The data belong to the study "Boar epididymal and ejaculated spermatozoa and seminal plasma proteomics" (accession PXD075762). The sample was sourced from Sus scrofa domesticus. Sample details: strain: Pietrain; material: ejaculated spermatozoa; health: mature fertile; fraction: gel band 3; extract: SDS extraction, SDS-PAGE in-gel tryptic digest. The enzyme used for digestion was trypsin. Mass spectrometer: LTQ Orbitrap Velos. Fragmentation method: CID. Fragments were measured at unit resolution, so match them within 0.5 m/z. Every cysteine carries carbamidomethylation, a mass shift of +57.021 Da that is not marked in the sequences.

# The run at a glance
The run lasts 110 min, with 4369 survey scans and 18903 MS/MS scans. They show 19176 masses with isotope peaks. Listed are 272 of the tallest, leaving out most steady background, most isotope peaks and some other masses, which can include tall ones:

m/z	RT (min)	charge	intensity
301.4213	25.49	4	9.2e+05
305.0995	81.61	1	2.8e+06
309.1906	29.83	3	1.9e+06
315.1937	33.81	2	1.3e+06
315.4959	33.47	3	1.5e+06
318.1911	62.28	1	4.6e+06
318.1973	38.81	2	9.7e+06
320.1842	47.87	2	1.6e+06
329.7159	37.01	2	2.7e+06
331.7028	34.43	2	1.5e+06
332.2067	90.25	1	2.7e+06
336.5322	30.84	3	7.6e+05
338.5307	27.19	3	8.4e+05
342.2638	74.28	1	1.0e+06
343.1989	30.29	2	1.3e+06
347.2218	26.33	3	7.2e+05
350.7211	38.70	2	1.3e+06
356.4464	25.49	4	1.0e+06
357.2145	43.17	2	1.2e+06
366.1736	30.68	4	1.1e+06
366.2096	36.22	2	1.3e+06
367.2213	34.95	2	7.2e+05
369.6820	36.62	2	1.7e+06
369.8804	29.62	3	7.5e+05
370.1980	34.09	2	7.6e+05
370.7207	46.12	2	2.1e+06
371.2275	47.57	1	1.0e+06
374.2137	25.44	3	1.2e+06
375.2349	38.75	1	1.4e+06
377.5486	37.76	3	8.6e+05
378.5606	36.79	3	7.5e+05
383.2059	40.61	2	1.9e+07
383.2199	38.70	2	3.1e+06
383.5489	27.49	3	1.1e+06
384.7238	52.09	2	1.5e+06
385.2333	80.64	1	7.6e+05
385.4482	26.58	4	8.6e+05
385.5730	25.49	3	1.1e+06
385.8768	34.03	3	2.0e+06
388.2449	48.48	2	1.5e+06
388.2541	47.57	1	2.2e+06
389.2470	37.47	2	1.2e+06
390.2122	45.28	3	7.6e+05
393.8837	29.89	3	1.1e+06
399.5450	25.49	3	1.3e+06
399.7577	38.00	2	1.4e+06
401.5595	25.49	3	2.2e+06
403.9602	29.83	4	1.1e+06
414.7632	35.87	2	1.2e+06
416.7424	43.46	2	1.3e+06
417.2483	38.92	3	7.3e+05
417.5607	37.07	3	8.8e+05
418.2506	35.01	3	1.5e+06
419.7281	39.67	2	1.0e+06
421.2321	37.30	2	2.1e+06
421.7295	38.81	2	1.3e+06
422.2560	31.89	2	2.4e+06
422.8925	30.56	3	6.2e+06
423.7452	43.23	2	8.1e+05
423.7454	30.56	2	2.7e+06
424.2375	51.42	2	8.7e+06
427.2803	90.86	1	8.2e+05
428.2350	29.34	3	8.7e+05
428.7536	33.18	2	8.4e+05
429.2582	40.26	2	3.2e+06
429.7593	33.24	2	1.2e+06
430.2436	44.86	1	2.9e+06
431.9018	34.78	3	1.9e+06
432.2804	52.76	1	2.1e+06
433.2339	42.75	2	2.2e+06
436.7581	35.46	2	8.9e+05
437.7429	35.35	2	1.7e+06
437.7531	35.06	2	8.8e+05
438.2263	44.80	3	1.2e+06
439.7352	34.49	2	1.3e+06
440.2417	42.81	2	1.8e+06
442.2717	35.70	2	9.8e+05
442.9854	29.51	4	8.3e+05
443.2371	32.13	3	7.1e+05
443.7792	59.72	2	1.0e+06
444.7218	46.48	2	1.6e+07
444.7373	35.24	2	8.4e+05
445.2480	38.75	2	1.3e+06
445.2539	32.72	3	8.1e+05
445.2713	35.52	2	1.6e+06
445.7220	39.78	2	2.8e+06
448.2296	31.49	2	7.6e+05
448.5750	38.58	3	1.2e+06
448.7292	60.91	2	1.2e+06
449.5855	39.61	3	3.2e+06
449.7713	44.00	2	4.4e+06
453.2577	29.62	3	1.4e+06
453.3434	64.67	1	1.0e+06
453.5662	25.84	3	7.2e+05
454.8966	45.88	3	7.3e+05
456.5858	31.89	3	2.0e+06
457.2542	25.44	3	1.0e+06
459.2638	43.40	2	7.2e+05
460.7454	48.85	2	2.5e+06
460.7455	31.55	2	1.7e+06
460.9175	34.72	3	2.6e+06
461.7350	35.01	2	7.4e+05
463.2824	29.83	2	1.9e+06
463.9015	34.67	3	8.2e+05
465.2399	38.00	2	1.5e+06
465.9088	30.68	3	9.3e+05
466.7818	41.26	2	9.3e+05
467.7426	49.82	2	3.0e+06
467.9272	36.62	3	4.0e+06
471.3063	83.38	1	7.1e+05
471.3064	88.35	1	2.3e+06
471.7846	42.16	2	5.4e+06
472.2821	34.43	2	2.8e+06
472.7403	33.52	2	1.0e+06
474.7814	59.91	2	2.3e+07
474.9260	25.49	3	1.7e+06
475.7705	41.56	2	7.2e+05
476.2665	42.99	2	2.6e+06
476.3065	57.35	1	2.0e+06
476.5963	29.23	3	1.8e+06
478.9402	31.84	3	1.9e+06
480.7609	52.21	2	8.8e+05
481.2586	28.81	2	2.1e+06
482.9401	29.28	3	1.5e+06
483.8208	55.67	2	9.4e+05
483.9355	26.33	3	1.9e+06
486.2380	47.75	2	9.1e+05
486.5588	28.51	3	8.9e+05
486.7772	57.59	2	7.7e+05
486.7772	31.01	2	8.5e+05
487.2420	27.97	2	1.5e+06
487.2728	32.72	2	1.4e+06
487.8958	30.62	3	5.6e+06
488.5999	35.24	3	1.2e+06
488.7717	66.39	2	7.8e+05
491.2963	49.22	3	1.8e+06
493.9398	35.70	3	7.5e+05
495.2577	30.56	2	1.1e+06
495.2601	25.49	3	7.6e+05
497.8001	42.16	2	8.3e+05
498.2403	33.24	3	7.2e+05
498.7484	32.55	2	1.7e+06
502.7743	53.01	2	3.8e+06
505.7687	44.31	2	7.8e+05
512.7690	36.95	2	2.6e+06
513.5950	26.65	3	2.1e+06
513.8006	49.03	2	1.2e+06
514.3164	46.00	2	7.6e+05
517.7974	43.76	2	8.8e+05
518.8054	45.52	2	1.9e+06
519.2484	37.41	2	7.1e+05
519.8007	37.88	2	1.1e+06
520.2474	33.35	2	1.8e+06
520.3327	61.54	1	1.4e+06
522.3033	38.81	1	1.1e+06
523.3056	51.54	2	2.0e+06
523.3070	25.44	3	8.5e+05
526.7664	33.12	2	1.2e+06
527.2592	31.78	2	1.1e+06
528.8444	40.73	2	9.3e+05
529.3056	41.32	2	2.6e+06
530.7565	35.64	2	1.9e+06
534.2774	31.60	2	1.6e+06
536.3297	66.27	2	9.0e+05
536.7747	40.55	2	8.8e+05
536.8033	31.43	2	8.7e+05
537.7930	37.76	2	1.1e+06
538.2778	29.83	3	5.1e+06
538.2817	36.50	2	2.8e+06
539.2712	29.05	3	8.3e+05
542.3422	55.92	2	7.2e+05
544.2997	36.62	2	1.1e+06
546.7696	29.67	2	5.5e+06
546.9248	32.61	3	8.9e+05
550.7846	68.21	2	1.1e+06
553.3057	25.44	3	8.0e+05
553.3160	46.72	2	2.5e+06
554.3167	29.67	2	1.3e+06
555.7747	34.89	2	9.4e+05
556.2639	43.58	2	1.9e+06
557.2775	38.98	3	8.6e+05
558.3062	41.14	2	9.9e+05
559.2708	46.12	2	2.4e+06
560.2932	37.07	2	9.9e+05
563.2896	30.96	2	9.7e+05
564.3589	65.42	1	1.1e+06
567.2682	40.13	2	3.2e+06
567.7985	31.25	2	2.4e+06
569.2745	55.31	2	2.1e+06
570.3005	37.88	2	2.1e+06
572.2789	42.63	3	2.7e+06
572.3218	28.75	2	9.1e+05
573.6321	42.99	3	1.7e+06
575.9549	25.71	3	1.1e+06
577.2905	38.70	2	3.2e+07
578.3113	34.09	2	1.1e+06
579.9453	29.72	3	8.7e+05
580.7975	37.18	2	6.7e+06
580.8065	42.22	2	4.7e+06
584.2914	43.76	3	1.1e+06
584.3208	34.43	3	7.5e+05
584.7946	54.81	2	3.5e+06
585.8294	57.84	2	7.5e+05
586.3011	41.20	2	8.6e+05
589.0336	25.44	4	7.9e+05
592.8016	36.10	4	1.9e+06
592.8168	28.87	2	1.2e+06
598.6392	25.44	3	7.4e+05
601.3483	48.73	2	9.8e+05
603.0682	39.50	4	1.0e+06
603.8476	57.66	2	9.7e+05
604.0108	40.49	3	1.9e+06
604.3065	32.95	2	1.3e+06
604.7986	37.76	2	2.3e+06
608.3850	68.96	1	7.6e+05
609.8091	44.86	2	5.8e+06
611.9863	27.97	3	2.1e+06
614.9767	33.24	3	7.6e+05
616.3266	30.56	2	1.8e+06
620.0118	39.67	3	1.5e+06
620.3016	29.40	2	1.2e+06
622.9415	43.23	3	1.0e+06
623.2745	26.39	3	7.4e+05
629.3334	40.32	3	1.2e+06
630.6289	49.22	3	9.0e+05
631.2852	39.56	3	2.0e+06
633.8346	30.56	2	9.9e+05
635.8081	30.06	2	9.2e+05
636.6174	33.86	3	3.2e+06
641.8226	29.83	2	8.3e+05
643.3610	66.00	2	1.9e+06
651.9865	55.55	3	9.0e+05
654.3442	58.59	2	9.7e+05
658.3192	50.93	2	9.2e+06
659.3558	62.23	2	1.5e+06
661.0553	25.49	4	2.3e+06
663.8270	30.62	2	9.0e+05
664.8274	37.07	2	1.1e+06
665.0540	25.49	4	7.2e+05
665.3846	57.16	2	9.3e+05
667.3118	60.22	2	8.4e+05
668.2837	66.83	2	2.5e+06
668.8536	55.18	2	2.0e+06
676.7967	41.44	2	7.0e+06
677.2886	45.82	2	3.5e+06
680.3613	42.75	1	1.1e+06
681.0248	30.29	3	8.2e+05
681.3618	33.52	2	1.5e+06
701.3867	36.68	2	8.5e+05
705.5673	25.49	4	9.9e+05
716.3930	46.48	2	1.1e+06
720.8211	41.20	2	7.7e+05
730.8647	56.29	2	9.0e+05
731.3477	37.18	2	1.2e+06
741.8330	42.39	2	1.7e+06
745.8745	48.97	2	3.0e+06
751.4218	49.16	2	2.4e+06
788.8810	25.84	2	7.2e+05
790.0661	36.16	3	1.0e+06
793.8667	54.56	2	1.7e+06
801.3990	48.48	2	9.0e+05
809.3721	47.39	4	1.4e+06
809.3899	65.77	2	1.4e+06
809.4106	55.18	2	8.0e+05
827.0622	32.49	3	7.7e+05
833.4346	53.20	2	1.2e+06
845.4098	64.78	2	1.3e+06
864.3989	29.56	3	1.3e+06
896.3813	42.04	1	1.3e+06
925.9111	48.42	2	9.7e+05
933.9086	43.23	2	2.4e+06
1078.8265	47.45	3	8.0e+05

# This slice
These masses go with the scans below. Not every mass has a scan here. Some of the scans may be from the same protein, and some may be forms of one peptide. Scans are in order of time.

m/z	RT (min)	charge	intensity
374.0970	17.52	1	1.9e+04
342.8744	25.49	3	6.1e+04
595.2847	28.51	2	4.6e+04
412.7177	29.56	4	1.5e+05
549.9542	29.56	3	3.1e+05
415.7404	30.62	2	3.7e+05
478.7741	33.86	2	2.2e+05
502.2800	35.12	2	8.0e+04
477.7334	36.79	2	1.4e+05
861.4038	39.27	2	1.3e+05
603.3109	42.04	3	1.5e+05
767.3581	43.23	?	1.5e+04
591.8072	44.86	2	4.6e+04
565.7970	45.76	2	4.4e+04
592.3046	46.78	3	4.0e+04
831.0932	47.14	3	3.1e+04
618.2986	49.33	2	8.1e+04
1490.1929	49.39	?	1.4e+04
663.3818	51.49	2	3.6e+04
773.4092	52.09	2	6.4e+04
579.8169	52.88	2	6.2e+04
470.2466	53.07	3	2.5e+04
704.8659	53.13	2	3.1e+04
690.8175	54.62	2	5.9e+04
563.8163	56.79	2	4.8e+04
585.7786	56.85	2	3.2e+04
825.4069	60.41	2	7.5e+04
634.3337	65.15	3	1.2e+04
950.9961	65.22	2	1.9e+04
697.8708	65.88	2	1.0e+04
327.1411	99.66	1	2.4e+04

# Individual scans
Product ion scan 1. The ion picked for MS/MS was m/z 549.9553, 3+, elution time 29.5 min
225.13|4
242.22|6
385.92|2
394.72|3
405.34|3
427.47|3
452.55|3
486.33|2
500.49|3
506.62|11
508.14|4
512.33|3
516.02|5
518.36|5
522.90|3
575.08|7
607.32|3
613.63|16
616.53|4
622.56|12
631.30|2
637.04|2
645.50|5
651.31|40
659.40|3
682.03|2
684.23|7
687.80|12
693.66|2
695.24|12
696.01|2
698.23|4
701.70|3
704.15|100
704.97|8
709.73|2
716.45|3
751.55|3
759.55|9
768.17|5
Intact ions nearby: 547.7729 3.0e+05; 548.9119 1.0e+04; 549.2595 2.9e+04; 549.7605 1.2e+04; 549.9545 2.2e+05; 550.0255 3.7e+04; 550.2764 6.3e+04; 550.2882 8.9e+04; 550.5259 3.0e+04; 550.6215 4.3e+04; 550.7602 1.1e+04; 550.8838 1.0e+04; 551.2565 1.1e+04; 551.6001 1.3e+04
Match: LQYFKDHNNEIVK
Est. probability: 0.99
Fragment assignments: 704.15 (y11 2+); 613.63 (y10-H2O 2+ or y10-NH3 2+); 622.56 (y10 2+); 695.24 (y11-H2O 2+ or y11-NH3 2+); 506.62 (y12-H2O 3+ or y12-NH3 3+); 242.22 (b2); 645.50 (b10 2+); 225.13 (b2-NH3); 427.47 (y7 2+); 716.45 (y6); 751.55 (b12 2+); 405.34 (b3)

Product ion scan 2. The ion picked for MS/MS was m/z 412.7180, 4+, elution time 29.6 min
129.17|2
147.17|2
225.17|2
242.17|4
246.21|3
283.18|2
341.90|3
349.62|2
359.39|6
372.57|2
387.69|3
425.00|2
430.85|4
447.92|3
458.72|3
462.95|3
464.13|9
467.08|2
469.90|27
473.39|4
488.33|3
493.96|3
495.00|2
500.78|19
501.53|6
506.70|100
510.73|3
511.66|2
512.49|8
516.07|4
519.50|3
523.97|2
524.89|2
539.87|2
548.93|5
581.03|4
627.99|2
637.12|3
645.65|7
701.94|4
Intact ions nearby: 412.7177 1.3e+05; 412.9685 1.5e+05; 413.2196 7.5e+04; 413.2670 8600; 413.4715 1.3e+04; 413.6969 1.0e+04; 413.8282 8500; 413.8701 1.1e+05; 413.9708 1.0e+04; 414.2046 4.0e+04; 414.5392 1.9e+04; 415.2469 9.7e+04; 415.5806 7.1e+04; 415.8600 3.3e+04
Match: LQYFKDHNNEIVK
Est. probability: 0.99
Fragment assignments: 506.70 (y12-H2O 3+ or y12-NH3 3+); 469.90 (y11 3+); 512.49 (y12 3+); 359.39 (y3); 548.93 (y9 2+); 242.17 (b2); 581.03 (b9 2+); 701.94 (b11 2+); 246.21 (y2); 488.33 (y4); 147.17 (y1); 523.97 (b8 2+); 225.17 (b2-NH3); 129.17 (y1-H2O)

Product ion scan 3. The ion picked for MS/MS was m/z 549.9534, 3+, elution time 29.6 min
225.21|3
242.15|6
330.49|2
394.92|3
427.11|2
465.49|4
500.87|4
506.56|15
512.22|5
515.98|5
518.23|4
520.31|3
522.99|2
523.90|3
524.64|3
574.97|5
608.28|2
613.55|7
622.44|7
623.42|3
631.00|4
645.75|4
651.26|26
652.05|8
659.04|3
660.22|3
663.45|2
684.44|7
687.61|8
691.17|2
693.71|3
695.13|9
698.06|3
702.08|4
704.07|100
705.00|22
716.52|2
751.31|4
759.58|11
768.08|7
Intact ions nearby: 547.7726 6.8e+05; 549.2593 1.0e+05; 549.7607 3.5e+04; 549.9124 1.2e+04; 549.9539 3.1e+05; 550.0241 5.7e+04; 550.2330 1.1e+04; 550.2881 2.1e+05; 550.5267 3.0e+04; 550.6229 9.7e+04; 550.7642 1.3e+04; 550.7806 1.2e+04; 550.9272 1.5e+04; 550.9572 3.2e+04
The same precursor as scan 1 and at about the same time. The peaks in common include that scan's b2, y6, y10 2+ and y11 2+.
Match: LQYFKDHNNEIVK
Est. probability: 0.99
Fragment assignments: 704.07 (y11 2+); 695.13 (y11-H2O 2+); 622.44 (y10 2+); 768.08 (y12 2+); 242.15 (b2); 523.90 (b8 2+); 716.52 (y6)

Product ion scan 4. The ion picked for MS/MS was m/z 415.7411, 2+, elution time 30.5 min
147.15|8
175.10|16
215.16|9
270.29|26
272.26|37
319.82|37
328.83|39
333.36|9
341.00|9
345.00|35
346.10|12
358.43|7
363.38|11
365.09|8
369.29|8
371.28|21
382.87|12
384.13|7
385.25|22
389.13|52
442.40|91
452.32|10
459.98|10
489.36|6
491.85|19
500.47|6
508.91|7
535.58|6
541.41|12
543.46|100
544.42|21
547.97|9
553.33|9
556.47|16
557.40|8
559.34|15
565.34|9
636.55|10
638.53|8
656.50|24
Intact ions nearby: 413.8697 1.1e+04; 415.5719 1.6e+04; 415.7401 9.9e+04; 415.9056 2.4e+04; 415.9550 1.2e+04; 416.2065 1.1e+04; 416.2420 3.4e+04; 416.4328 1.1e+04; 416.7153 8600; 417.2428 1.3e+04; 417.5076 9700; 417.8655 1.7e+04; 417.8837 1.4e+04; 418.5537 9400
Match: SSLTGIPR
Est. probability: 0.99
Fragment assignments: 543.46 (y5); 442.40 (y4); 389.13 (b4); 328.83 (y6 2+); 272.26 (y2); 270.29 (b3-H2O); 656.50 (y6 or b7); 385.25 (y3); 371.28 (b4-H2O); 544.42 (y5 M+1); 175.10 (b2 or y1); 559.34 (b6); 541.41 (b6-H2O); 638.53 (b7-H2O or y6-H2O); 147.15 (a2)

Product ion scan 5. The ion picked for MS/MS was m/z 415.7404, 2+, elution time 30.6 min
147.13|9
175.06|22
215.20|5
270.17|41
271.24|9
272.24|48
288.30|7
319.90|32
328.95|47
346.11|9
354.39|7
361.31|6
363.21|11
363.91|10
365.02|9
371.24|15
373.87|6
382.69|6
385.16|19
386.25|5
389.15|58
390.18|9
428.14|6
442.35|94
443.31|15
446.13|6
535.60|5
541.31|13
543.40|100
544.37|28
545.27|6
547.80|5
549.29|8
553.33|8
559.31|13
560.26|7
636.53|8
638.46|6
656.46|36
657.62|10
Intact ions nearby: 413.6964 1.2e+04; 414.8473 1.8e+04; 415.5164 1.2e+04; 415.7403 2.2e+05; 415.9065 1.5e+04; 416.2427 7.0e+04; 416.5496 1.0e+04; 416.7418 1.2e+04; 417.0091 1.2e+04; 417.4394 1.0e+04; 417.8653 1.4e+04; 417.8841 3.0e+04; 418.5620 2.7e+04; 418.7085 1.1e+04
The same precursor as scan 4 and at about the same time. Shared peaks include scan 4's b4, b6, y2, y3, y4, y5 and y6 2+.
Match: SSLTGIPR
Est. probability: 0.99
Fragment assignments: 543.40 (y5); 442.35 (y4); 389.15 (b4); 272.24 (y2); 328.95 (y6 2+); 270.17 (b3-H2O); 656.46 (y6); 544.37 (y5 M+1); 175.06 (b2 or y1); 385.16 (y3); 371.24 (b4-H2O); 443.31 (y4 M+1); 559.31 (b6); 541.31 (b6-H2O); 657.62 (y6 M+1); 390.18 (b4 M+1); 147.13 (a2); 288.30 (b3); 428.14 (b5-H2O); 361.31 (a4); 446.13 (b5); 386.25 (y3 M+1)

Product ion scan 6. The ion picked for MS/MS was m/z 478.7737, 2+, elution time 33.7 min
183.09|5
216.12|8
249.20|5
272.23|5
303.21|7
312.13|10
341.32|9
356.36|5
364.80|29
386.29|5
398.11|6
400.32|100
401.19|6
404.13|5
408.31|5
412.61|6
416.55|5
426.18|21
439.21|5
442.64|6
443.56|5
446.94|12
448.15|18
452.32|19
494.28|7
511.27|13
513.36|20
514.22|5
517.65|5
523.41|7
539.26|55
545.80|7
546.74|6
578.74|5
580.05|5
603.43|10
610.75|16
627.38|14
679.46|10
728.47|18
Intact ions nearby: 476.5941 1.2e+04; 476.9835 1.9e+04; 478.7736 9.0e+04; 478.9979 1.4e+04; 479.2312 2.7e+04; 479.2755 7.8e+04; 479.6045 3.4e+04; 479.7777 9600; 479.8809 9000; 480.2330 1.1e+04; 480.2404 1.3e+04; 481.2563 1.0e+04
Match: EVTNIPGVK
Est. probability: 0.99
Fragment assignments: 400.32 (y4); 539.26 (b5-H2O); 364.80 (y7 2+); 426.18 (b4-H2O); 513.36 (y5); 728.47 (y7); 627.38 (y6); 312.13 (b3-H2O); 303.21 (y3); 401.19 (y4 M+1); 514.22 (y5 M+1)

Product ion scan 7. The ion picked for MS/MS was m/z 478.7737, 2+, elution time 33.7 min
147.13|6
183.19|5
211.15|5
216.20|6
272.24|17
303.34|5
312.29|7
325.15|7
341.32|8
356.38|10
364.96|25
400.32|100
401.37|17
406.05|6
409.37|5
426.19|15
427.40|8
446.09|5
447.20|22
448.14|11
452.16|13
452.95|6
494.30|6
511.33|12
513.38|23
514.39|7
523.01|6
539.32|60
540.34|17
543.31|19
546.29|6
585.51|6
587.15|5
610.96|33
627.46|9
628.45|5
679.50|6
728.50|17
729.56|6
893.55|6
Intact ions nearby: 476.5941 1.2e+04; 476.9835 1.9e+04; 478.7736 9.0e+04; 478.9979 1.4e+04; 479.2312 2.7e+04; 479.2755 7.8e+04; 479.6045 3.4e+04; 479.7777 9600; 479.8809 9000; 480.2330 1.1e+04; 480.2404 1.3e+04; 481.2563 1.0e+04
The same precursor as scan 6 and at about the same time. The peaks in common include scan 6's y3, y4, y5, y6, y7 and y7 2+.
Match: EVTNIPGVK
Est. probability: 0.99
Fragment assignments: 400.32 (y4); 539.32 (b5-H2O); 364.96 (y7 2+); 513.38 (y5); 401.37 (y4 M+1); 728.50 (y7); 426.19 (b4-H2O); 627.46 (y6); 312.29 (b3-H2O); 514.39 (y5 M+1); 147.13 (y1); 729.56 (y7 M+1); 211.15 (b2-H2O); 303.34 (y3)

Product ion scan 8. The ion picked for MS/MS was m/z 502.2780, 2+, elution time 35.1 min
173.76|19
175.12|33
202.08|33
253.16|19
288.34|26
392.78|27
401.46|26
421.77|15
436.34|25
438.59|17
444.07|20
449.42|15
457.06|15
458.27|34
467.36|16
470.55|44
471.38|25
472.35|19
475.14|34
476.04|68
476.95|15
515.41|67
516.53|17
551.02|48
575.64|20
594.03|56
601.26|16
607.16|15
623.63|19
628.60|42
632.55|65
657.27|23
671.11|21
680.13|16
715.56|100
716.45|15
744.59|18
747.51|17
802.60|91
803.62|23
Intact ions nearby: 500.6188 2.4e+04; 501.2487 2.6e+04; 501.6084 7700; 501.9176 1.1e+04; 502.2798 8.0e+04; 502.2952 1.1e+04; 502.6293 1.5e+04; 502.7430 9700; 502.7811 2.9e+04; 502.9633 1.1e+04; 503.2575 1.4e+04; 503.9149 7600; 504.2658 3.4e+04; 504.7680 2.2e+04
Match: NSSSINLIR
Est. probability: 0.99
Fragment assignments: 715.56 (y6); 802.60 (y7); 515.41 (y4); 628.60 (y5); 175.12 (y1); 202.08 (b2); 288.34 (y2); 401.46 (y3); 803.62 (y7 M+1); 516.53 (y4 M+1)

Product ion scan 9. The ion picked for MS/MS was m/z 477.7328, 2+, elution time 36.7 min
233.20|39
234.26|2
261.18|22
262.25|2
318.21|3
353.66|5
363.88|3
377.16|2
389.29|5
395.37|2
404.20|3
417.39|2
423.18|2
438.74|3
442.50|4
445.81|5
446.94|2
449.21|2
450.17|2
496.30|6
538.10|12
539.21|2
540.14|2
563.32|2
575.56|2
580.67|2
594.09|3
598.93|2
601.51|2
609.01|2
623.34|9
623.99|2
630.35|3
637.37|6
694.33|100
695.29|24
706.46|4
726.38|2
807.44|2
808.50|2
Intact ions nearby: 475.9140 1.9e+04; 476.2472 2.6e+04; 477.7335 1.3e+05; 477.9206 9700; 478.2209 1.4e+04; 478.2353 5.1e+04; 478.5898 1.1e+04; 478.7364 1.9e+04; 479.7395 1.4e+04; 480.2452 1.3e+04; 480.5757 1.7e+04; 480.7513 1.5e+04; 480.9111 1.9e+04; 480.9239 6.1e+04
Match: FLGVDM(ox)EK
Est. probability: 0.99
Fragment assignments: 694.33 (y6); 233.20 (a2); 695.29 (y6 M+1); 261.18 (b2); 538.10 (y4); 637.37 (y5); 389.29 (a4); 318.21 (b3); 404.20 (y7 2+); 539.21 (y4 M+1); 807.44 (y7); 417.39 (b4); 423.18 (y3)

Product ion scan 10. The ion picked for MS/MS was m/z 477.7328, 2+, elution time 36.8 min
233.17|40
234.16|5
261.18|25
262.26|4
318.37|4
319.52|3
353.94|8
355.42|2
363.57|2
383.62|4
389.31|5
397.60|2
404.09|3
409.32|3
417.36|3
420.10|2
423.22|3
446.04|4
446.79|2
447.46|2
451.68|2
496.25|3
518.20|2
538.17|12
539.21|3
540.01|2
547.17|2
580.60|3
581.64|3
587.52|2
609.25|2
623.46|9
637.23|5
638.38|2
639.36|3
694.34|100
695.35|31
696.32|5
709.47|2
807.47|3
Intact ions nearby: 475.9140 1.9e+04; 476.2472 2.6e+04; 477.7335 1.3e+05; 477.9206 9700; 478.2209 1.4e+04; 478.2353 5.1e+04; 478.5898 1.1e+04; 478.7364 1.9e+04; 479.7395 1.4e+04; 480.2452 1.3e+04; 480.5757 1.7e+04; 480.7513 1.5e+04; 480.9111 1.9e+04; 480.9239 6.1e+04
The same precursor as scan 9 and at about the same time. Shared peaks include that scan's b2, b4, y3, y4, y5, y6 and y7.
Match: FLGVDM(ox)EK
Est. probability: 0.98
Fragment assignments: 694.34 (y6); 233.17 (a2); 695.35 (y6 M+1); 261.18 (b2); 538.17 (y4); 389.31 (a4); 637.23 (y5); 807.47 (y7); 423.22 (y3); 539.21 (y4 M+1); 417.36 (b4); 638.38 (y5 M+1)

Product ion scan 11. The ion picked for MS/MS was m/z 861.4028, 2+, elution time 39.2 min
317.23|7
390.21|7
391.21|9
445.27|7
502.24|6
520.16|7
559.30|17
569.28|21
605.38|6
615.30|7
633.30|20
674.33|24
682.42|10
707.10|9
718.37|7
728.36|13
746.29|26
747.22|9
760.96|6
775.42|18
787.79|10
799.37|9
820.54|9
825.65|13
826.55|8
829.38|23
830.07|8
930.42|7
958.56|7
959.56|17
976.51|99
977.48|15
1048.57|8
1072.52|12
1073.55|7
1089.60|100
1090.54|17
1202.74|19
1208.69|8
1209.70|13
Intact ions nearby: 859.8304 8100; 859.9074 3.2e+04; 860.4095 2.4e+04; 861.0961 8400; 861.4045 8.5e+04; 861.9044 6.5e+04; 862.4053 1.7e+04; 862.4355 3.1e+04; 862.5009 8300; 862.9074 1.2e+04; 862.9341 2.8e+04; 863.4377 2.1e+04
Match: GGEM(ox)EILNSTDNQGIK
Est. probability: 0.99
Fragment assignments: 1089.60 (y10); 976.51 (y9); 746.29 (b7); 674.33 (y6); 633.30 (b6); 1202.74 (y11); 775.42 (y7); 559.30 (y5); 1090.54 (y10 M+1); 959.56 (y9-NH3); 977.48 (y9 M+1); 728.36 (b7-H2O); 1072.52 (y10-NH3); 747.22 (b7 M+1); 391.21 (b4); 1048.57 (b10); 930.42 (b9-NH3); 1073.55 (y10-NH3 M+1); 317.23 (y3); 718.37 (a7); 520.16 (b5); 615.30 (b6-H2O); 445.27 (y4); 958.56 (y9-H2O); 605.38 (a6); 502.24 (b5-H2O)

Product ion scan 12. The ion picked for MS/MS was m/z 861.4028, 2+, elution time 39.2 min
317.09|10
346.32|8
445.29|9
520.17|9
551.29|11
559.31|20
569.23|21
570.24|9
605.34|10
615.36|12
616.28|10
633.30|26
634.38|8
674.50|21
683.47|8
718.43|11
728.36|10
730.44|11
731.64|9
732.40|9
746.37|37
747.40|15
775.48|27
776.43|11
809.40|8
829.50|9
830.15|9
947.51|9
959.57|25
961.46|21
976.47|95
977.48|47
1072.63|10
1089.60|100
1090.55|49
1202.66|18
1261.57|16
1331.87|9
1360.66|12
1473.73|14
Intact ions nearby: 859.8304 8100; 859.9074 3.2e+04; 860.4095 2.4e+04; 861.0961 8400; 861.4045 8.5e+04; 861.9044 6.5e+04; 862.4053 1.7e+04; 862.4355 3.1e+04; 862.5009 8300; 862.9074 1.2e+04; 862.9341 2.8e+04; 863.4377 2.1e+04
Same precursor as scan 11 and at about the same time. Shared peaks include scan 11's b7, y4, y5, y6, y7, y9, y10 and y11.
Match: GGEM(ox)EILNSTDNQGIK
Est. probability: 0.99
Fragment assignments: 1089.60 (y10); 976.47 (y9); 1090.55 (y10 M+1); 977.48 (y9 M+1); 746.37 (b7); 775.48 (y7); 633.30 (b6); 959.57 (y9-NH3); 674.50 (y6); 559.31 (y5); 1202.66 (y11); 747.40 (b7 M+1); 615.36 (b6-H2O); 776.43 (y7 M+1); 718.43 (a7); 605.34 (a6); 1072.63 (y10-NH3); 728.36 (b7-H2O); 520.17 (b5); 445.29 (y4); 947.51 (b9); 634.38 (b6 M+1)

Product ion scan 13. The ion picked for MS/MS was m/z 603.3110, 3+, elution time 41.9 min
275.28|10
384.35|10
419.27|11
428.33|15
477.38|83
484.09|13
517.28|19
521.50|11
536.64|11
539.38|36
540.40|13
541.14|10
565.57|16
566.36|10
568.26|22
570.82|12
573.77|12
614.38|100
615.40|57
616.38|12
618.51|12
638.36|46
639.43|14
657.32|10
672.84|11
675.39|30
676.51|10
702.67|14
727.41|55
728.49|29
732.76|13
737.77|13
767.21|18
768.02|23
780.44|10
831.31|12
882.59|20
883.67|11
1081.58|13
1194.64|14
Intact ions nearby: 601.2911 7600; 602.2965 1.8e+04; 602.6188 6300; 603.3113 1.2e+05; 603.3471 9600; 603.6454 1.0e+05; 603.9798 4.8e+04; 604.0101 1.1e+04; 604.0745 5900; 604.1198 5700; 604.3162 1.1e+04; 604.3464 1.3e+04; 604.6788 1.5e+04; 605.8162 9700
Match: HSQSVVEDAQLPLEQK
Est. probability: 0.99
Fragment assignments: 614.38 (y5); 477.38 (b9 2+); 727.41 (y6); 638.36 (b6); 539.38 (b5); 882.59 (b8); 517.28 (y4); 767.21 (b7 or b14 2+); 428.33 (y7 2+); 639.43 (b6 M+1); 1194.64 (b11); 540.40 (b5 M+1); 1081.58 (b10); 831.31 (b15 2+); 883.67 (b8 M+1); 521.50 (y9 2+); 275.28 (y2); 384.35 (b7 2+); 541.14 (b10 2+)

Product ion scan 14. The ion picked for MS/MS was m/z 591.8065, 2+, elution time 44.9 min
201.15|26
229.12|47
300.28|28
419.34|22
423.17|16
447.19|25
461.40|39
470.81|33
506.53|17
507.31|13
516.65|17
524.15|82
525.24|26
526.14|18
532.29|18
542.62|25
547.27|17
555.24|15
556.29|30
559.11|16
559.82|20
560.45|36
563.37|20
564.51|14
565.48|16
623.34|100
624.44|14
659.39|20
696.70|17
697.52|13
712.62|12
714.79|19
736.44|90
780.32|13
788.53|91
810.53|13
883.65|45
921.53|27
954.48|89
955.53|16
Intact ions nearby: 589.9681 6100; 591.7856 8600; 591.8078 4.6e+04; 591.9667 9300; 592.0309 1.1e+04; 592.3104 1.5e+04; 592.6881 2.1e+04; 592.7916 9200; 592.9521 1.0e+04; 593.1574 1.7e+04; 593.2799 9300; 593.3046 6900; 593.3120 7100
Match: VEAFLVTM(ox)EK
Est. probability: 0.99
Fragment assignments: 623.34 (y5); 736.44 (y6); 954.48 (y8); 524.15 (y4); 229.12 (b2); 883.65 (y7); 560.45 (b5); 300.28 (b3); 201.15 (a2); 525.24 (y4 M+1); 447.19 (b4); 659.39 (b6); 532.29 (a5); 955.53 (y8 M+1); 423.17 (y3); 624.44 (y5 M+1)

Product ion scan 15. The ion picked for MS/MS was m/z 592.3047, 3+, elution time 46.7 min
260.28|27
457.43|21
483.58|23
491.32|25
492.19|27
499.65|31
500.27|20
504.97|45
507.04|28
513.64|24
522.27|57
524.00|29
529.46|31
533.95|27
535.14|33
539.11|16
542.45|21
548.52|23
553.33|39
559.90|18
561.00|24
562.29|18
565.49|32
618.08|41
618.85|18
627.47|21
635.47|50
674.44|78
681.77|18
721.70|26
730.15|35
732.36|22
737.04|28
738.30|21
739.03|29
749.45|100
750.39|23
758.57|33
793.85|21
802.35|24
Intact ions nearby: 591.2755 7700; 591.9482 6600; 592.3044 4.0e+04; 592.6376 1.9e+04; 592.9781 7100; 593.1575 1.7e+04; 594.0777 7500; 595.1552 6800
Match: GNQQLEKDLNLM(ox)DIK
Est. probability: 0.99
Fragment assignments: 749.45 (y6); 674.44 (y11 2+); 522.27 (y4); 635.47 (y5); 504.97 (b9-H2O 2+); 618.08 (y10 2+); 553.33 (y9 2+); 758.57 (b13 2+); 260.28 (y2); 802.35 (y13 2+); 750.39 (y6 M+1); 732.36 (y6-NH3); 457.43 (b8 2+); 627.47 (b11 2+)

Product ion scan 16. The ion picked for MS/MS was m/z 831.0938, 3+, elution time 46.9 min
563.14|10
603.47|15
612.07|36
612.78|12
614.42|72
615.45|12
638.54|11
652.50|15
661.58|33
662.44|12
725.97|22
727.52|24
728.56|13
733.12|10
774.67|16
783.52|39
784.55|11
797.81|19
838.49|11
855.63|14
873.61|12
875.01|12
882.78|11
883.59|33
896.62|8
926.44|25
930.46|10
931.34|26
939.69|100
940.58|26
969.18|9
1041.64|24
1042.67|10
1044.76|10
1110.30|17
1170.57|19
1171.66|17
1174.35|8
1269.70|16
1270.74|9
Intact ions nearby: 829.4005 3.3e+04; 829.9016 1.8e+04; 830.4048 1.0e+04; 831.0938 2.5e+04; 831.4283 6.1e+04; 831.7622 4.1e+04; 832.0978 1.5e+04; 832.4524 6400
Compared with scan 13, this peptide measures about 683.35 Da heavier. The peaks in common include that scan's y5 and y6. Shifted by that mass, divided by the ion's charge: that scan's b7 2+ to 725.97 (b13 2+ here).
Match: TPEDLKHSQSVVEDAQLPLEQK
Est. probability: 0.90
Fragment assignments: 939.69 (b17 2+); 614.42 (y5); 783.52 (b14 2+); 612.07 (b11 2+); 661.58 (b12 2+); 926.44 (y8); 727.52 (y6); 1041.64 (y9); 725.97 (b13 2+); 1170.57 (y10); 797.81 (y21 3+); 1171.66 (y10 M+1); 1269.70 (y11); 774.67 (b14-H2O 2+); 652.50 (b12-H2O 2+); 855.63 (y7); 615.45 (y5 M+1); 838.49 (y7-NH3); 1042.67 (y9 M+1); 1044.76 (b19 2+); 1270.74 (y11 M+1)

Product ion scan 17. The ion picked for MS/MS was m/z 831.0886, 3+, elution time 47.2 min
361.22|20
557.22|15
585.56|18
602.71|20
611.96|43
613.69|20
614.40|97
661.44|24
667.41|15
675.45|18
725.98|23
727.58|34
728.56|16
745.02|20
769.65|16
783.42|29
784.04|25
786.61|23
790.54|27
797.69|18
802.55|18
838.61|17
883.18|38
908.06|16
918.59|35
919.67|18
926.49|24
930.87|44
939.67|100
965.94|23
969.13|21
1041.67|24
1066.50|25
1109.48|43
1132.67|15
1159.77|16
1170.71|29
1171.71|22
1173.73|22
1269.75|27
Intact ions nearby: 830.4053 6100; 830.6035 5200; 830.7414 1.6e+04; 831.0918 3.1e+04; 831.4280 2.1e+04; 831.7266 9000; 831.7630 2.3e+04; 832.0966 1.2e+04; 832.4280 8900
Same precursor as scan 16 and at about the same time. Recurring here: scan 16's b17 2+, y5, y6, y8, y9, y10, y11 and y21 3+.
Match: TPEDLKHSQSVVEDAQLPLEQK
Est. probability: 0.90
Fragment assignments: 939.67 (b17 2+); 614.40 (y5); 611.96 (b11 2+); 1109.48 (b20 2+); 883.18 (b16 2+); 727.58 (y6); 783.42 (b14 2+); 1170.71 (y10); 1269.75 (y11); 926.49 (y8); 1041.67 (y9); 661.44 (b12 2+); 725.98 (b13 2+); 1171.71 (y10 M+1); 797.69 (y21 3+); 838.61 (y7-NH3); 667.41 (b6-NH3)

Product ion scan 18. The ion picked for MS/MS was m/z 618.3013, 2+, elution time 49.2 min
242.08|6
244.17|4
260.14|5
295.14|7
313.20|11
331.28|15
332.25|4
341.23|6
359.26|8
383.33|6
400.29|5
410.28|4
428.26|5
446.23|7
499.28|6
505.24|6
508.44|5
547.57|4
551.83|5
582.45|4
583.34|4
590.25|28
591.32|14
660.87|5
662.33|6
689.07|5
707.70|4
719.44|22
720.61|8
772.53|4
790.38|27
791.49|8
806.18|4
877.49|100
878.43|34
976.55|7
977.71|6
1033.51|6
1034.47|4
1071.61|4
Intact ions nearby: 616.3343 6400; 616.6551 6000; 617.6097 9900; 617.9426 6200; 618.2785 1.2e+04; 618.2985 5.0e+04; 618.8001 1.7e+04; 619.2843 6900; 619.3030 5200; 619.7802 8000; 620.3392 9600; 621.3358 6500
Match: SN(deam)GVSAEGSWLK
Est. probability: 0.90
Fragment assignments: 877.49 (y8); 878.43 (y8 M+1); 590.25 (y5); 790.38 (b9 or y7); 719.44 (y6); 331.28 (a4); 591.32 (y5 M+1); 720.61 (y6 M+1); 359.26 (b4); 1033.51 (y10); 341.23 (b4-H2O); 499.28 (b6-H2O); 242.08 (b3-H2O); 1071.61 (b11-H2O); 1034.47 (y10 M+1)

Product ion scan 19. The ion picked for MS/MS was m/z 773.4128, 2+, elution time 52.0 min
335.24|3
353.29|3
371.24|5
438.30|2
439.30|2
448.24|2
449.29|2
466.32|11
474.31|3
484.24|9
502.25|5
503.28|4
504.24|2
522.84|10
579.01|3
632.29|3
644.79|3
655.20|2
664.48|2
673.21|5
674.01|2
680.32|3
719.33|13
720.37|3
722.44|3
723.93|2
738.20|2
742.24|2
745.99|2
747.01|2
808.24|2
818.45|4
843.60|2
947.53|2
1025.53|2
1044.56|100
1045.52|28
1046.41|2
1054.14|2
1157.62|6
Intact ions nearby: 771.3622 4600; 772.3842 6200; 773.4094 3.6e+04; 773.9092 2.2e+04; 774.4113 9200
Match: SISTLPEVSESQLR
Est. probability: 0.99
Fragment assignments: 1044.56 (y9); 1045.52 (y9 M+1); 719.33 (y6); 522.84 (y9 2+); 484.24 (b5-H2O); 1157.62 (y10); 371.24 (b4-H2O); 502.25 (b5); 503.28 (y4); 818.45 (y7); 632.29 (y5); 720.37 (y6 M+1); 947.53 (y8); 664.48 (y12-H2O 2+); 504.24 (y4 M+1); 1025.53 (b10-H2O)

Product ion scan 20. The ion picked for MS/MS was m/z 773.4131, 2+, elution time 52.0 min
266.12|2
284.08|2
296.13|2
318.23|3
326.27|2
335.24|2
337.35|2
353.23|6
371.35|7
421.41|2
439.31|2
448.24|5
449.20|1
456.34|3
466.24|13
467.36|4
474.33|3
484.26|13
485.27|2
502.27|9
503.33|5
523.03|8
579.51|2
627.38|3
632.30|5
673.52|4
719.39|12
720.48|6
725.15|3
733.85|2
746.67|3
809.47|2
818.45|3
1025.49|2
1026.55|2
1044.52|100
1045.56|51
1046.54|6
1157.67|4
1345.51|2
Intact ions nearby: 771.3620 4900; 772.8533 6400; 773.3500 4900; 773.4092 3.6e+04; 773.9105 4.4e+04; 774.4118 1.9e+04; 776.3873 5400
The same precursor as scan 19 and at about the same time. The peaks in common include scan 19's b5, y4, y5, y6, y7, y9, y9 2+ and y10.
Match: SISTLPEVSESQLR
Est. probability: 0.99
Fragment assignments: 1044.52 (y9); 1045.56 (y9 M+1); 484.26 (b5-H2O); 719.39 (y6); 502.27 (b5); 523.03 (y9 2+); 371.35 (b4-H2O); 720.48 (y6 M+1); 503.33 (y4); 632.30 (y5); 673.52 (y12 2+); 1157.67 (y10); 818.45 (y7); 579.51 (y10 2+); 1026.55 (y9-H2O); 809.47 (b8-H2O); 1025.49 (b10-H2O)

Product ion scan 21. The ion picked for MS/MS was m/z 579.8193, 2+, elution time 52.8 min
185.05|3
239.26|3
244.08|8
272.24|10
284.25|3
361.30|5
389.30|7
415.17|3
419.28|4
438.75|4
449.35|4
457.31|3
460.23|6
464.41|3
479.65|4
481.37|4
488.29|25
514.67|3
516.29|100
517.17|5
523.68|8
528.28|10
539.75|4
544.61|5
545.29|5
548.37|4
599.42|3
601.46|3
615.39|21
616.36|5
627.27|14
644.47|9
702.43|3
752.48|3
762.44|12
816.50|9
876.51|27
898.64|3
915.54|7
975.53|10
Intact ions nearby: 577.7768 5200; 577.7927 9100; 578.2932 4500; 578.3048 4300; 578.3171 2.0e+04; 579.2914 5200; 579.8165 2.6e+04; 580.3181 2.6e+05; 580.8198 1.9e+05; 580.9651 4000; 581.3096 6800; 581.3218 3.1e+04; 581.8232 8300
Match: GWVNTLVGGQK
Est. probability: 0.90
Fragment assignments: 488.29 (y5); 816.50 (y8); 244.08 (b2); 389.30 (y4); 915.54 (y9); 702.43 (y7); 601.46 (y6); 752.48 (b7-H2O); 457.31 (b4)

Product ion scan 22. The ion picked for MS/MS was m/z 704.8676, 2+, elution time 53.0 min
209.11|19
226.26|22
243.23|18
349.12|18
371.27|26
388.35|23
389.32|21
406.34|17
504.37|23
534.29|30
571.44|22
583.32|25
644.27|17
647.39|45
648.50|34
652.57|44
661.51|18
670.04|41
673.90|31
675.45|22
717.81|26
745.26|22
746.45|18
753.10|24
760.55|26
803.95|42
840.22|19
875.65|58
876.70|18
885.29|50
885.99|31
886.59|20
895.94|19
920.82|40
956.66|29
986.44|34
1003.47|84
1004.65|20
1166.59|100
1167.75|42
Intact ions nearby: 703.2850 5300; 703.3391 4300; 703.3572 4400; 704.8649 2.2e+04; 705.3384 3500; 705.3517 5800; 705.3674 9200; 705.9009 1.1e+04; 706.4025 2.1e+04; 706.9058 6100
Match: NKYQDILNAMAK
Est. probability: 0.99
Fragment assignments: 1166.59 (y10); 1003.47 (y9); 875.65 (y8); 647.39 (y6); 1167.75 (y10 M+1); 534.29 (y5 or b4); 760.55 (y7); 388.35 (b3-H2O); 745.26 (b6-NH3); 226.26 (b2-NH3); 1004.65 (y9 M+1); 876.70 (y8 M+1); 349.12 (y3); 243.23 (b2); 406.34 (b3)

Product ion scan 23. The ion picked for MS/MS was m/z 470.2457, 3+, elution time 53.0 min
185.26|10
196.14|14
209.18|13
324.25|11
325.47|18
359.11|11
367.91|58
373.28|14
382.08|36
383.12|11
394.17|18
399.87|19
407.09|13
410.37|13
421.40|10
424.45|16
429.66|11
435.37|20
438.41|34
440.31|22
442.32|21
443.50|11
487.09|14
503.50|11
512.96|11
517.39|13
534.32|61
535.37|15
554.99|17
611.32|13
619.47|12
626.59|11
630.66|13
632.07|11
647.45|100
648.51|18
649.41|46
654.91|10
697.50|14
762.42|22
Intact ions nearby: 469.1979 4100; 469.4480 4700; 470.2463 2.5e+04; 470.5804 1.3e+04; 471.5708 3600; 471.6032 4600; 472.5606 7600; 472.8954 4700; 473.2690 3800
Match: NKYQDILNAMAK
Est. probability: 0.90
Fragment assignments: 647.45 (y6); 534.32 (y5 or b4); 649.41 (b5); 382.08 (b6 2+); 438.41 (y8 2+ or b7 2+); 762.42 (b6); 325.47 (b5 2+); 648.51 (y6 M+1); 517.39 (b4-NH3 or y5-NH3); 324.25 (y6 2+); 632.07 (b11 2+)

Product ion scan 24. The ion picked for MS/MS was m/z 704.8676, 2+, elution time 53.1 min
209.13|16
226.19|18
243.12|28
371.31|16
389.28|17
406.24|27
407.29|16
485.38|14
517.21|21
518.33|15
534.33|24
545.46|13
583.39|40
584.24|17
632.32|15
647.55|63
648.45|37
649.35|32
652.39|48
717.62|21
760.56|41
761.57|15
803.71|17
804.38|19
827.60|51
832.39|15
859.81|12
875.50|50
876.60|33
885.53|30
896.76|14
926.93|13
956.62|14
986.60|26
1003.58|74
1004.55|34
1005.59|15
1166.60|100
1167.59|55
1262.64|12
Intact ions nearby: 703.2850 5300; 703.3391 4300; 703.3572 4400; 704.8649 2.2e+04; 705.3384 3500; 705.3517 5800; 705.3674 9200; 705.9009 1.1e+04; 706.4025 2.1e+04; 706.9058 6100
Same precursor as scan 22 and at about the same time. Recurring here: that scan's b2, b3, y6, y7, y8, y9 and y10.
Match: NKYQDILNAMAK
Est. probability: 0.99
Fragment assignments: 1166.60 (y10); 1003.58 (y9); 647.55 (y6); 1167.59 (y10 M+1); 875.50 (y8); 760.56 (y7); 1004.55 (y9 M+1); 876.60 (y8 M+1); 243.12 (b2); 406.24 (b3); 986.60 (y9-NH3); 534.33 (y5 or b4); 517.21 (b4-NH3 or y5-NH3); 226.19 (b2-NH3); 389.28 (b3-NH3); 632.32 (b5-NH3); 761.57 (y7 M+1); 1262.64 (b11)

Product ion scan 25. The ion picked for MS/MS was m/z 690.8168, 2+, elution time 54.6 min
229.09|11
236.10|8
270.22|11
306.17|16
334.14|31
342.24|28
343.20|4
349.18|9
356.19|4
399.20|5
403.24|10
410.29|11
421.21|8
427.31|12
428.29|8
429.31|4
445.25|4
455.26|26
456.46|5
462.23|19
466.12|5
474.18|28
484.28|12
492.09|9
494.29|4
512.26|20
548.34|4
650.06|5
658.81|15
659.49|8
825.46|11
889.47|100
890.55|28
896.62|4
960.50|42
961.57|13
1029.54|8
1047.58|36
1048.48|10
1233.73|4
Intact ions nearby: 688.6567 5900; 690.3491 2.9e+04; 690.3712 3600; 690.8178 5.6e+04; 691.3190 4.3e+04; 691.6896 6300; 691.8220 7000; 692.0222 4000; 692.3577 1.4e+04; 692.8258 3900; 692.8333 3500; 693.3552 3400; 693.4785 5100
Match: M(ox)WSAPEDM(ox)LLR
Est. probability: 0.99
Fragment assignments: 889.47 (y7); 960.50 (y8); 1047.58 (y9); 334.14 (b2); 474.18 (b4-H2O); 890.55 (y7 M+1); 306.17 (a2); 961.57 (y8 M+1); 270.22 (y2-H2O); 403.24 (b3-H2O); 1048.48 (y9 M+1); 492.09 (b4); 421.21 (b3); 1029.54 (y9-H2O); 1233.73 (y10); 548.34 (y4); 445.25 (y7 2+)

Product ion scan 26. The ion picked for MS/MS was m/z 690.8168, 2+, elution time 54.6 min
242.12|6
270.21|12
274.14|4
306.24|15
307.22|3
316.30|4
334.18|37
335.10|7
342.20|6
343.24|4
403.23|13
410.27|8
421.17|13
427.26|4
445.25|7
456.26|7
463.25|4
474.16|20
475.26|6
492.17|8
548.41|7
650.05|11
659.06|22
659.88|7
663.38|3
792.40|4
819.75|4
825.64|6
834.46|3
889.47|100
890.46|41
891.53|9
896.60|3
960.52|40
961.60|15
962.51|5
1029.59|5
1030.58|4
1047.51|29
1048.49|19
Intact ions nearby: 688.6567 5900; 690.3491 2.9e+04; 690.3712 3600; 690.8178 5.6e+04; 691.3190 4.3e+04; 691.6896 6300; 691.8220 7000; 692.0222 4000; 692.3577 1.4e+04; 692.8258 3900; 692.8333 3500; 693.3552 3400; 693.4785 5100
The same precursor as scan 25 and at about the same time. Shared peaks include scan 25's b2, b3, b4, y4, y7, y7 2+, y8 and y9.
Match: M(ox)WSAPEDM(ox)LLR
Est. probability: 0.99
Fragment assignments: 889.47 (y7); 890.46 (y7 M+1); 960.52 (y8); 334.18 (b2); 1047.51 (y9); 474.16 (b4-H2O); 1048.49 (y9 M+1); 961.60 (y8 M+1); 306.24 (a2); 403.23 (b3-H2O); 421.17 (b3); 270.21 (y2-H2O); 492.17 (b4); 445.25 (y7 2+); 548.41 (y4); 475.26 (b4-H2O M+1); 1029.59 (y9-H2O); 792.40 (y6); 663.38 (y5)

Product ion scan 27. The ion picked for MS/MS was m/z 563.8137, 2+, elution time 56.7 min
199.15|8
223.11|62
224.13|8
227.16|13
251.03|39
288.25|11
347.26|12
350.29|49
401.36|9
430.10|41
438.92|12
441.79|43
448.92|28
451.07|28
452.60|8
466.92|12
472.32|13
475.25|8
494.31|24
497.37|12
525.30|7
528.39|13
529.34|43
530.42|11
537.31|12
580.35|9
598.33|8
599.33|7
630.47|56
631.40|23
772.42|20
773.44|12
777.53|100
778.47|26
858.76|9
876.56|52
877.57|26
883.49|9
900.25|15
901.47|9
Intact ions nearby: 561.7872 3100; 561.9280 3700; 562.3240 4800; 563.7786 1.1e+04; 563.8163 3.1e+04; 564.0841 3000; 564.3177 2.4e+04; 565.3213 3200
Match: SYVFTGAIIR
Est. probability: 0.99
Fragment assignments: 777.53 (y7); 223.11 (a2); 630.47 (y6); 876.56 (y8); 350.29 (b3); 529.34 (y5); 251.03 (b2); 877.57 (y8 M+1); 778.47 (y7 M+1); 631.40 (y6 M+1); 472.32 (y4); 438.92 (y8 2+); 497.37 (b4); 288.25 (y2); 530.42 (y5 M+1); 401.36 (y3); 580.35 (b5-H2O); 598.33 (b5)

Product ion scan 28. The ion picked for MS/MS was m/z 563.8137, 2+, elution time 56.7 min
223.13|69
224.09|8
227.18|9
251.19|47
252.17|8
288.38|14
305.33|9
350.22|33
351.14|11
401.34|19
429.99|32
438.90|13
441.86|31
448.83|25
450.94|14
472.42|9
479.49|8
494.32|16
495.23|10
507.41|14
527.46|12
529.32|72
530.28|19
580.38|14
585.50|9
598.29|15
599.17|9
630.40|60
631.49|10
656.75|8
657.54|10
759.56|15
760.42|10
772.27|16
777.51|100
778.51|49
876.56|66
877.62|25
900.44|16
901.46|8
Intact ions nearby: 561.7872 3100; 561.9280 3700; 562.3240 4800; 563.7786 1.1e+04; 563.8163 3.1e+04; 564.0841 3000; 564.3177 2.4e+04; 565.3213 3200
The same precursor as scan 27 and at about the same time. Recurring here: scan 27's y2, y3, y4, y5, y6, y7, y8 and y8 2+.
Match: SYVFTGAIIR
Est. probability: 0.99
Fragment assignments: 777.51 (y7); 529.32 (y5); 223.13 (a2); 876.56 (y8); 630.40 (y6); 778.51 (y7 M+1); 251.19 (b2); 350.22 (b3); 877.62 (y8 M+1); 530.28 (y5 M+1); 401.34 (y3); 598.29 (b5); 580.38 (b5-H2O); 288.38 (y2); 438.90 (y8 2+); 351.14 (b3 M+1); 631.49 (y6 M+1); 472.42 (y4)

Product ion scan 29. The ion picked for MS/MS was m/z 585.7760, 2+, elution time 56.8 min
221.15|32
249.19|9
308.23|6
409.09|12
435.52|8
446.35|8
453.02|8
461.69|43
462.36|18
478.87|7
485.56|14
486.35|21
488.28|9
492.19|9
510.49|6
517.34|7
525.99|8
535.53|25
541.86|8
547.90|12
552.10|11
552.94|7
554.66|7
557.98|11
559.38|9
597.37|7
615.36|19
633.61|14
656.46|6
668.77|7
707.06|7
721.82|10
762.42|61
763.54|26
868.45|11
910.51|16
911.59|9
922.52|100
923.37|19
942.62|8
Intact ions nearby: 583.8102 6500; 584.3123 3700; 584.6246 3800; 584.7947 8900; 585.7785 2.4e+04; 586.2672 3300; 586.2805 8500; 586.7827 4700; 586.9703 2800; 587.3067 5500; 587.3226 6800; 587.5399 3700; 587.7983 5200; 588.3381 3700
Match: TFCFEPLEK
Est. probability: 0.98
Fragment assignments: 922.52 (y7); 762.42 (y6); 461.69 (y7 2+); 221.15 (a2); 763.54 (y6 M+1); 535.53 (y8 2+); 486.35 (y4); 615.36 (y5); 923.37 (y7 M+1); 409.09 (b3); 249.19 (b2); 597.37 (y5-H2O); 308.23 (y5 2+)

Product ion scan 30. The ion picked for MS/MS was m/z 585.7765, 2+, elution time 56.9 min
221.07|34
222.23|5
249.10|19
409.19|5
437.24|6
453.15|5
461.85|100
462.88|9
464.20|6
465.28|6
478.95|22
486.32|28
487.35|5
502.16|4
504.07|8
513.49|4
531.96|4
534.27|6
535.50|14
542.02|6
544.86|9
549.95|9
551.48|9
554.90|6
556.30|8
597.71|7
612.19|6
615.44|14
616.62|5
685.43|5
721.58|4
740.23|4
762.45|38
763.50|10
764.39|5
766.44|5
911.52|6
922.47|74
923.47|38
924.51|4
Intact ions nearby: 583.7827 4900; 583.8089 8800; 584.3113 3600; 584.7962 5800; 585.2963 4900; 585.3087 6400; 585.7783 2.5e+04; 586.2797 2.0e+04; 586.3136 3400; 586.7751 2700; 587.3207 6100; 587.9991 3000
The same precursor as scan 29 and at about the same time. Recurring here: scan 29's b2, b3, y4, y5, y6, y7, y7 2+ and y8 2+.
Match: TFCFEPLEK
Est. probability: 0.99
Fragment assignments: 461.85 (y7 2+); 922.47 (y7); 762.45 (y6); 923.47 (y7 M+1); 221.07 (a2); 486.32 (y4); 249.10 (b2); 535.50 (y8 2+); 615.44 (y5); 763.50 (y6 M+1); 556.30 (b4); 616.62 (y5 M+1); 409.19 (b3); 487.35 (y4 M+1); 685.43 (b5)

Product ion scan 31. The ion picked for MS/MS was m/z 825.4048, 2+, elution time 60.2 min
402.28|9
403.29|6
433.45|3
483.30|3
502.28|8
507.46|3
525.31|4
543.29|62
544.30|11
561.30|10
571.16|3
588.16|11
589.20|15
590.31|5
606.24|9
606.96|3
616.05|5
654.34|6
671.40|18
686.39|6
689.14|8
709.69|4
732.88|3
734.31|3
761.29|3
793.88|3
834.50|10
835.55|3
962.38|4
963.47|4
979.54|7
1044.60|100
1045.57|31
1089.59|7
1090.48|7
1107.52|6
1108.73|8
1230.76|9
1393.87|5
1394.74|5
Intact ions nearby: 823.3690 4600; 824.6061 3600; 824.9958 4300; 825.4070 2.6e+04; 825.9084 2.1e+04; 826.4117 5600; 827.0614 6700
Match: QQYWPLYQPPSSR
Est. probability: 0.99
Fragment assignments: 1044.60 (y9); 543.29 (y5); 1045.57 (y9 M+1); 671.40 (y6); 589.20 (b4-NH3); 588.16 (b4-H2O); 544.30 (y5 M+1); 834.50 (y7); 1230.76 (y10); 606.24 (b4); 402.28 (b3-H2O); 1089.59 (b8-H2O); 979.54 (b7); 1107.52 (b8); 654.34 (y6-NH3); 686.39 (b5-NH3); 590.31 (b4-NH3 M+1); 616.05 (y10 2+); 1393.87 (y11); 525.31 (y5-H2O); 835.55 (y7 M+1); 606.96 (y10-H2O 2+)

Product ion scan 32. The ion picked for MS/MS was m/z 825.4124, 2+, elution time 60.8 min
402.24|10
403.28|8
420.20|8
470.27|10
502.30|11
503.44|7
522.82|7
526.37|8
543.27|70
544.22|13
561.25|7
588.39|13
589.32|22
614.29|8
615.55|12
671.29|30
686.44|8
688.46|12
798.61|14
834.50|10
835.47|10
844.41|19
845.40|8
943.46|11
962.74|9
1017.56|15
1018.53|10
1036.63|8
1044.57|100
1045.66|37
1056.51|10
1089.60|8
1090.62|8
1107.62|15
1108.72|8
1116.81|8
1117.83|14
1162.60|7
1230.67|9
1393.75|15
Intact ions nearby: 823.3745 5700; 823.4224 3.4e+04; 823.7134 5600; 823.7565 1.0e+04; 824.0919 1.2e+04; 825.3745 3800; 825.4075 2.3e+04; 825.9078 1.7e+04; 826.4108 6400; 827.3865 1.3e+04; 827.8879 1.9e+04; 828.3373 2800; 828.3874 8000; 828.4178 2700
The same precursor as scan 31. The peaks in common include scan 31's b8, y5, y6, y7, y9, y10 and y11.
Match: QQYWPLYQPPSSR
Est. probability: 0.90
Fragment assignments: 1044.57 (y9); 543.27 (y5); 1045.66 (y9 M+1); 671.29 (y6); 589.32 (b4-NH3); 1107.62 (b8); 1393.75 (y11); 588.39 (b4-H2O); 544.22 (y5 M+1); 688.46 (y11-H2O 2+); 402.24 (b3-H2O); 834.50 (y7); 1230.67 (y10); 1089.60 (b8-H2O); 526.37 (y5-NH3); 686.44 (b5-NH3); 420.20 (b3); 1108.72 (b8 M+1); 522.82 (y9 2+)

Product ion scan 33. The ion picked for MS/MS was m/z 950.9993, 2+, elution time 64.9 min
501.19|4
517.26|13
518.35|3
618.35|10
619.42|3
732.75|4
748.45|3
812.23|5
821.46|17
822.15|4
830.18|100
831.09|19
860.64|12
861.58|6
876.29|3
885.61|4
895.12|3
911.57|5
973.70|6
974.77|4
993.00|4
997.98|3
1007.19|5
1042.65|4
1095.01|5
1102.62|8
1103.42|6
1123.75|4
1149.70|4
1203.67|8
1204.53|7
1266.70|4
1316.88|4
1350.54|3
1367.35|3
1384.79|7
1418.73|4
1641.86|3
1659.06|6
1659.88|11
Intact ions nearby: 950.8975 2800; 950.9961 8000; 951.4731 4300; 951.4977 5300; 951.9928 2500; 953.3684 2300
Match: NQPGSTLTEILETPATTK
Est. probability: 0.90
Fragment assignments: 830.18 (y16 2+); 517.26 (y5); 860.64 (y8); 618.35 (y6); 1203.67 (y11); 1102.62 (y10); 1204.53 (y11 M+1); 1384.79 (b13); 973.70 (y9); 1659.06 (y16); 861.58 (y8 M+1); 1103.42 (y10 M+1); 911.57 (b9-NH3); 1316.88 (y12); 1266.70 (b12-NH3); 974.77 (y9 M+1); 518.35 (y5 M+1); 619.42 (y6 M+1); 1641.86 (y16-NH3)

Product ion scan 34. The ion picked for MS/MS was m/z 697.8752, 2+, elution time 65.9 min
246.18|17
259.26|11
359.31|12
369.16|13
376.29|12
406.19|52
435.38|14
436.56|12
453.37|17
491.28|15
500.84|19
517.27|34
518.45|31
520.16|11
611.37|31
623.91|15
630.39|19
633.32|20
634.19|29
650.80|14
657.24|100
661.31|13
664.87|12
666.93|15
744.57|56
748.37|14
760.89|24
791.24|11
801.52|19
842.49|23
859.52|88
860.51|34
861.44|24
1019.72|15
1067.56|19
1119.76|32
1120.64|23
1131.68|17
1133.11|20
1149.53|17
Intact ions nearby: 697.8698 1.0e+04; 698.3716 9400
Match: QM(ox)FIDNISAIVK
Est. probability: 0.90
Fragment assignments: 859.52 (y8); 744.57 (y7); 406.19 (b3-NH3); 860.51 (y8 M+1); 517.27 (y5); 1119.76 (y10); 634.19 (b5-NH3); 842.49 (y8-NH3); 1120.64 (y10 M+1); 633.32 (b5-H2O); 630.39 (y6); 1149.53 (b10); 246.18 (y2); 748.37 (b6-NH3); 359.31 (y3)

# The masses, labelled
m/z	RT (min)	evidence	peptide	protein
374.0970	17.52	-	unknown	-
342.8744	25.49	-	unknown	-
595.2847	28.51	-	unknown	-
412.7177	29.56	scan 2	LQYFKDHNNEIVK	IQGAP2
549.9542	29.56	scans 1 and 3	LQYFKDHNNEIVK	IQGAP2
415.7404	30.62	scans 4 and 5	SSLTGIPR	STAS domain-containing protein (A0A8D2BVP7)
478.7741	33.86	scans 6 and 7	EVTNIPGVK	STAS domain-containing protein (A0A8D2BVP7)
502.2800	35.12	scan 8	NSSSINLIR	STAS domain-containing protein (A0A8D2BVP7)
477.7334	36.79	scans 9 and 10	FLGVDM(ox)EK	IQGAP2
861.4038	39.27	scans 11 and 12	GGEM(ox)EILNSTDNQGIK	IQGAP2
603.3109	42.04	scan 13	HSQSVVEDAQLPLEQK	IQGAP2
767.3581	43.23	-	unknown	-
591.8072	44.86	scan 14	VEAFLVTM(ox)EK	IDE
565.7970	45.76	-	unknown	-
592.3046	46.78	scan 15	GNQQLEKDLNLM(ox)DIK	IQGAP2
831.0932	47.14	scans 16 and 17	TPEDLKHSQSVVEDAQLPLEQK	IQGAP2
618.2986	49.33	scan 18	SN(deam)GVSAEGSWLK	IQGAP2
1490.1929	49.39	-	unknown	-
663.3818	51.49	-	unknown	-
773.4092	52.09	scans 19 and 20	SISTLPEVSESQLR	STAS domain-containing protein (A0A8D2BVP7)
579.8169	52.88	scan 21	GWVNTLVGGQK	IDE
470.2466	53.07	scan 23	NKYQDILNAMAK	IQGAP2
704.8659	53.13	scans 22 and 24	NKYQDILNAMAK	IQGAP2
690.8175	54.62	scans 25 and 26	M(ox)WSAPEDM(ox)LLR	IQGAP2
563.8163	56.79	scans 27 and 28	SYVFTGAIIR	STAS domain-containing protein (A0A8D2BVP7)
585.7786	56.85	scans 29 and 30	TFCFEPLEK	UBA6
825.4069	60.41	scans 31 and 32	QQYWPLYQPPSSR	STAS domain-containing protein (A0A8D2BVP7)
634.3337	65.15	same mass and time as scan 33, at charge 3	NQPGSTLTEILETPATTK	IQGAP2
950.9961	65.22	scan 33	NQPGSTLTEILETPATTK	IQGAP2
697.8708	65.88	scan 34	QM(ox)FIDNISAIVK	IQGAP2
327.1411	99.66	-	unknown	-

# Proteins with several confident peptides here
- Scans 1, 2, 3, 9, 10, 11, 12, 13, 15, 16, 17, 18, 22, 23, 24, 25, 26, 33 and 34: 11 peptides of IQ motif containing GTPase activating protein 2 (IQGAP2, A0A8D2A983). These scans cover residues 591-602, 656-666, 715-726, 744-756, 817-831, 857-872, 1313-1330, 1349-1370, 1391-1402 and 1525-1532 of its 1575 residues.
- Scans 4, 5, 6, 7, 8, 19, 20, 27, 28, 31 and 32: 6 peptides of STAS domain-containing protein (A0A8D2BVP7). These scans cover residues 656-665, 794-802, 882-890, 937-950, 1085-1092 and 1171-1183 of its 1188 residues.
- Scans 14 and 21: 2 peptides of Insulin-degrading enzyme (IDE, A0A0B8RVT7). These scans cover residues 354-364 and 863-872 of its 1019 residues.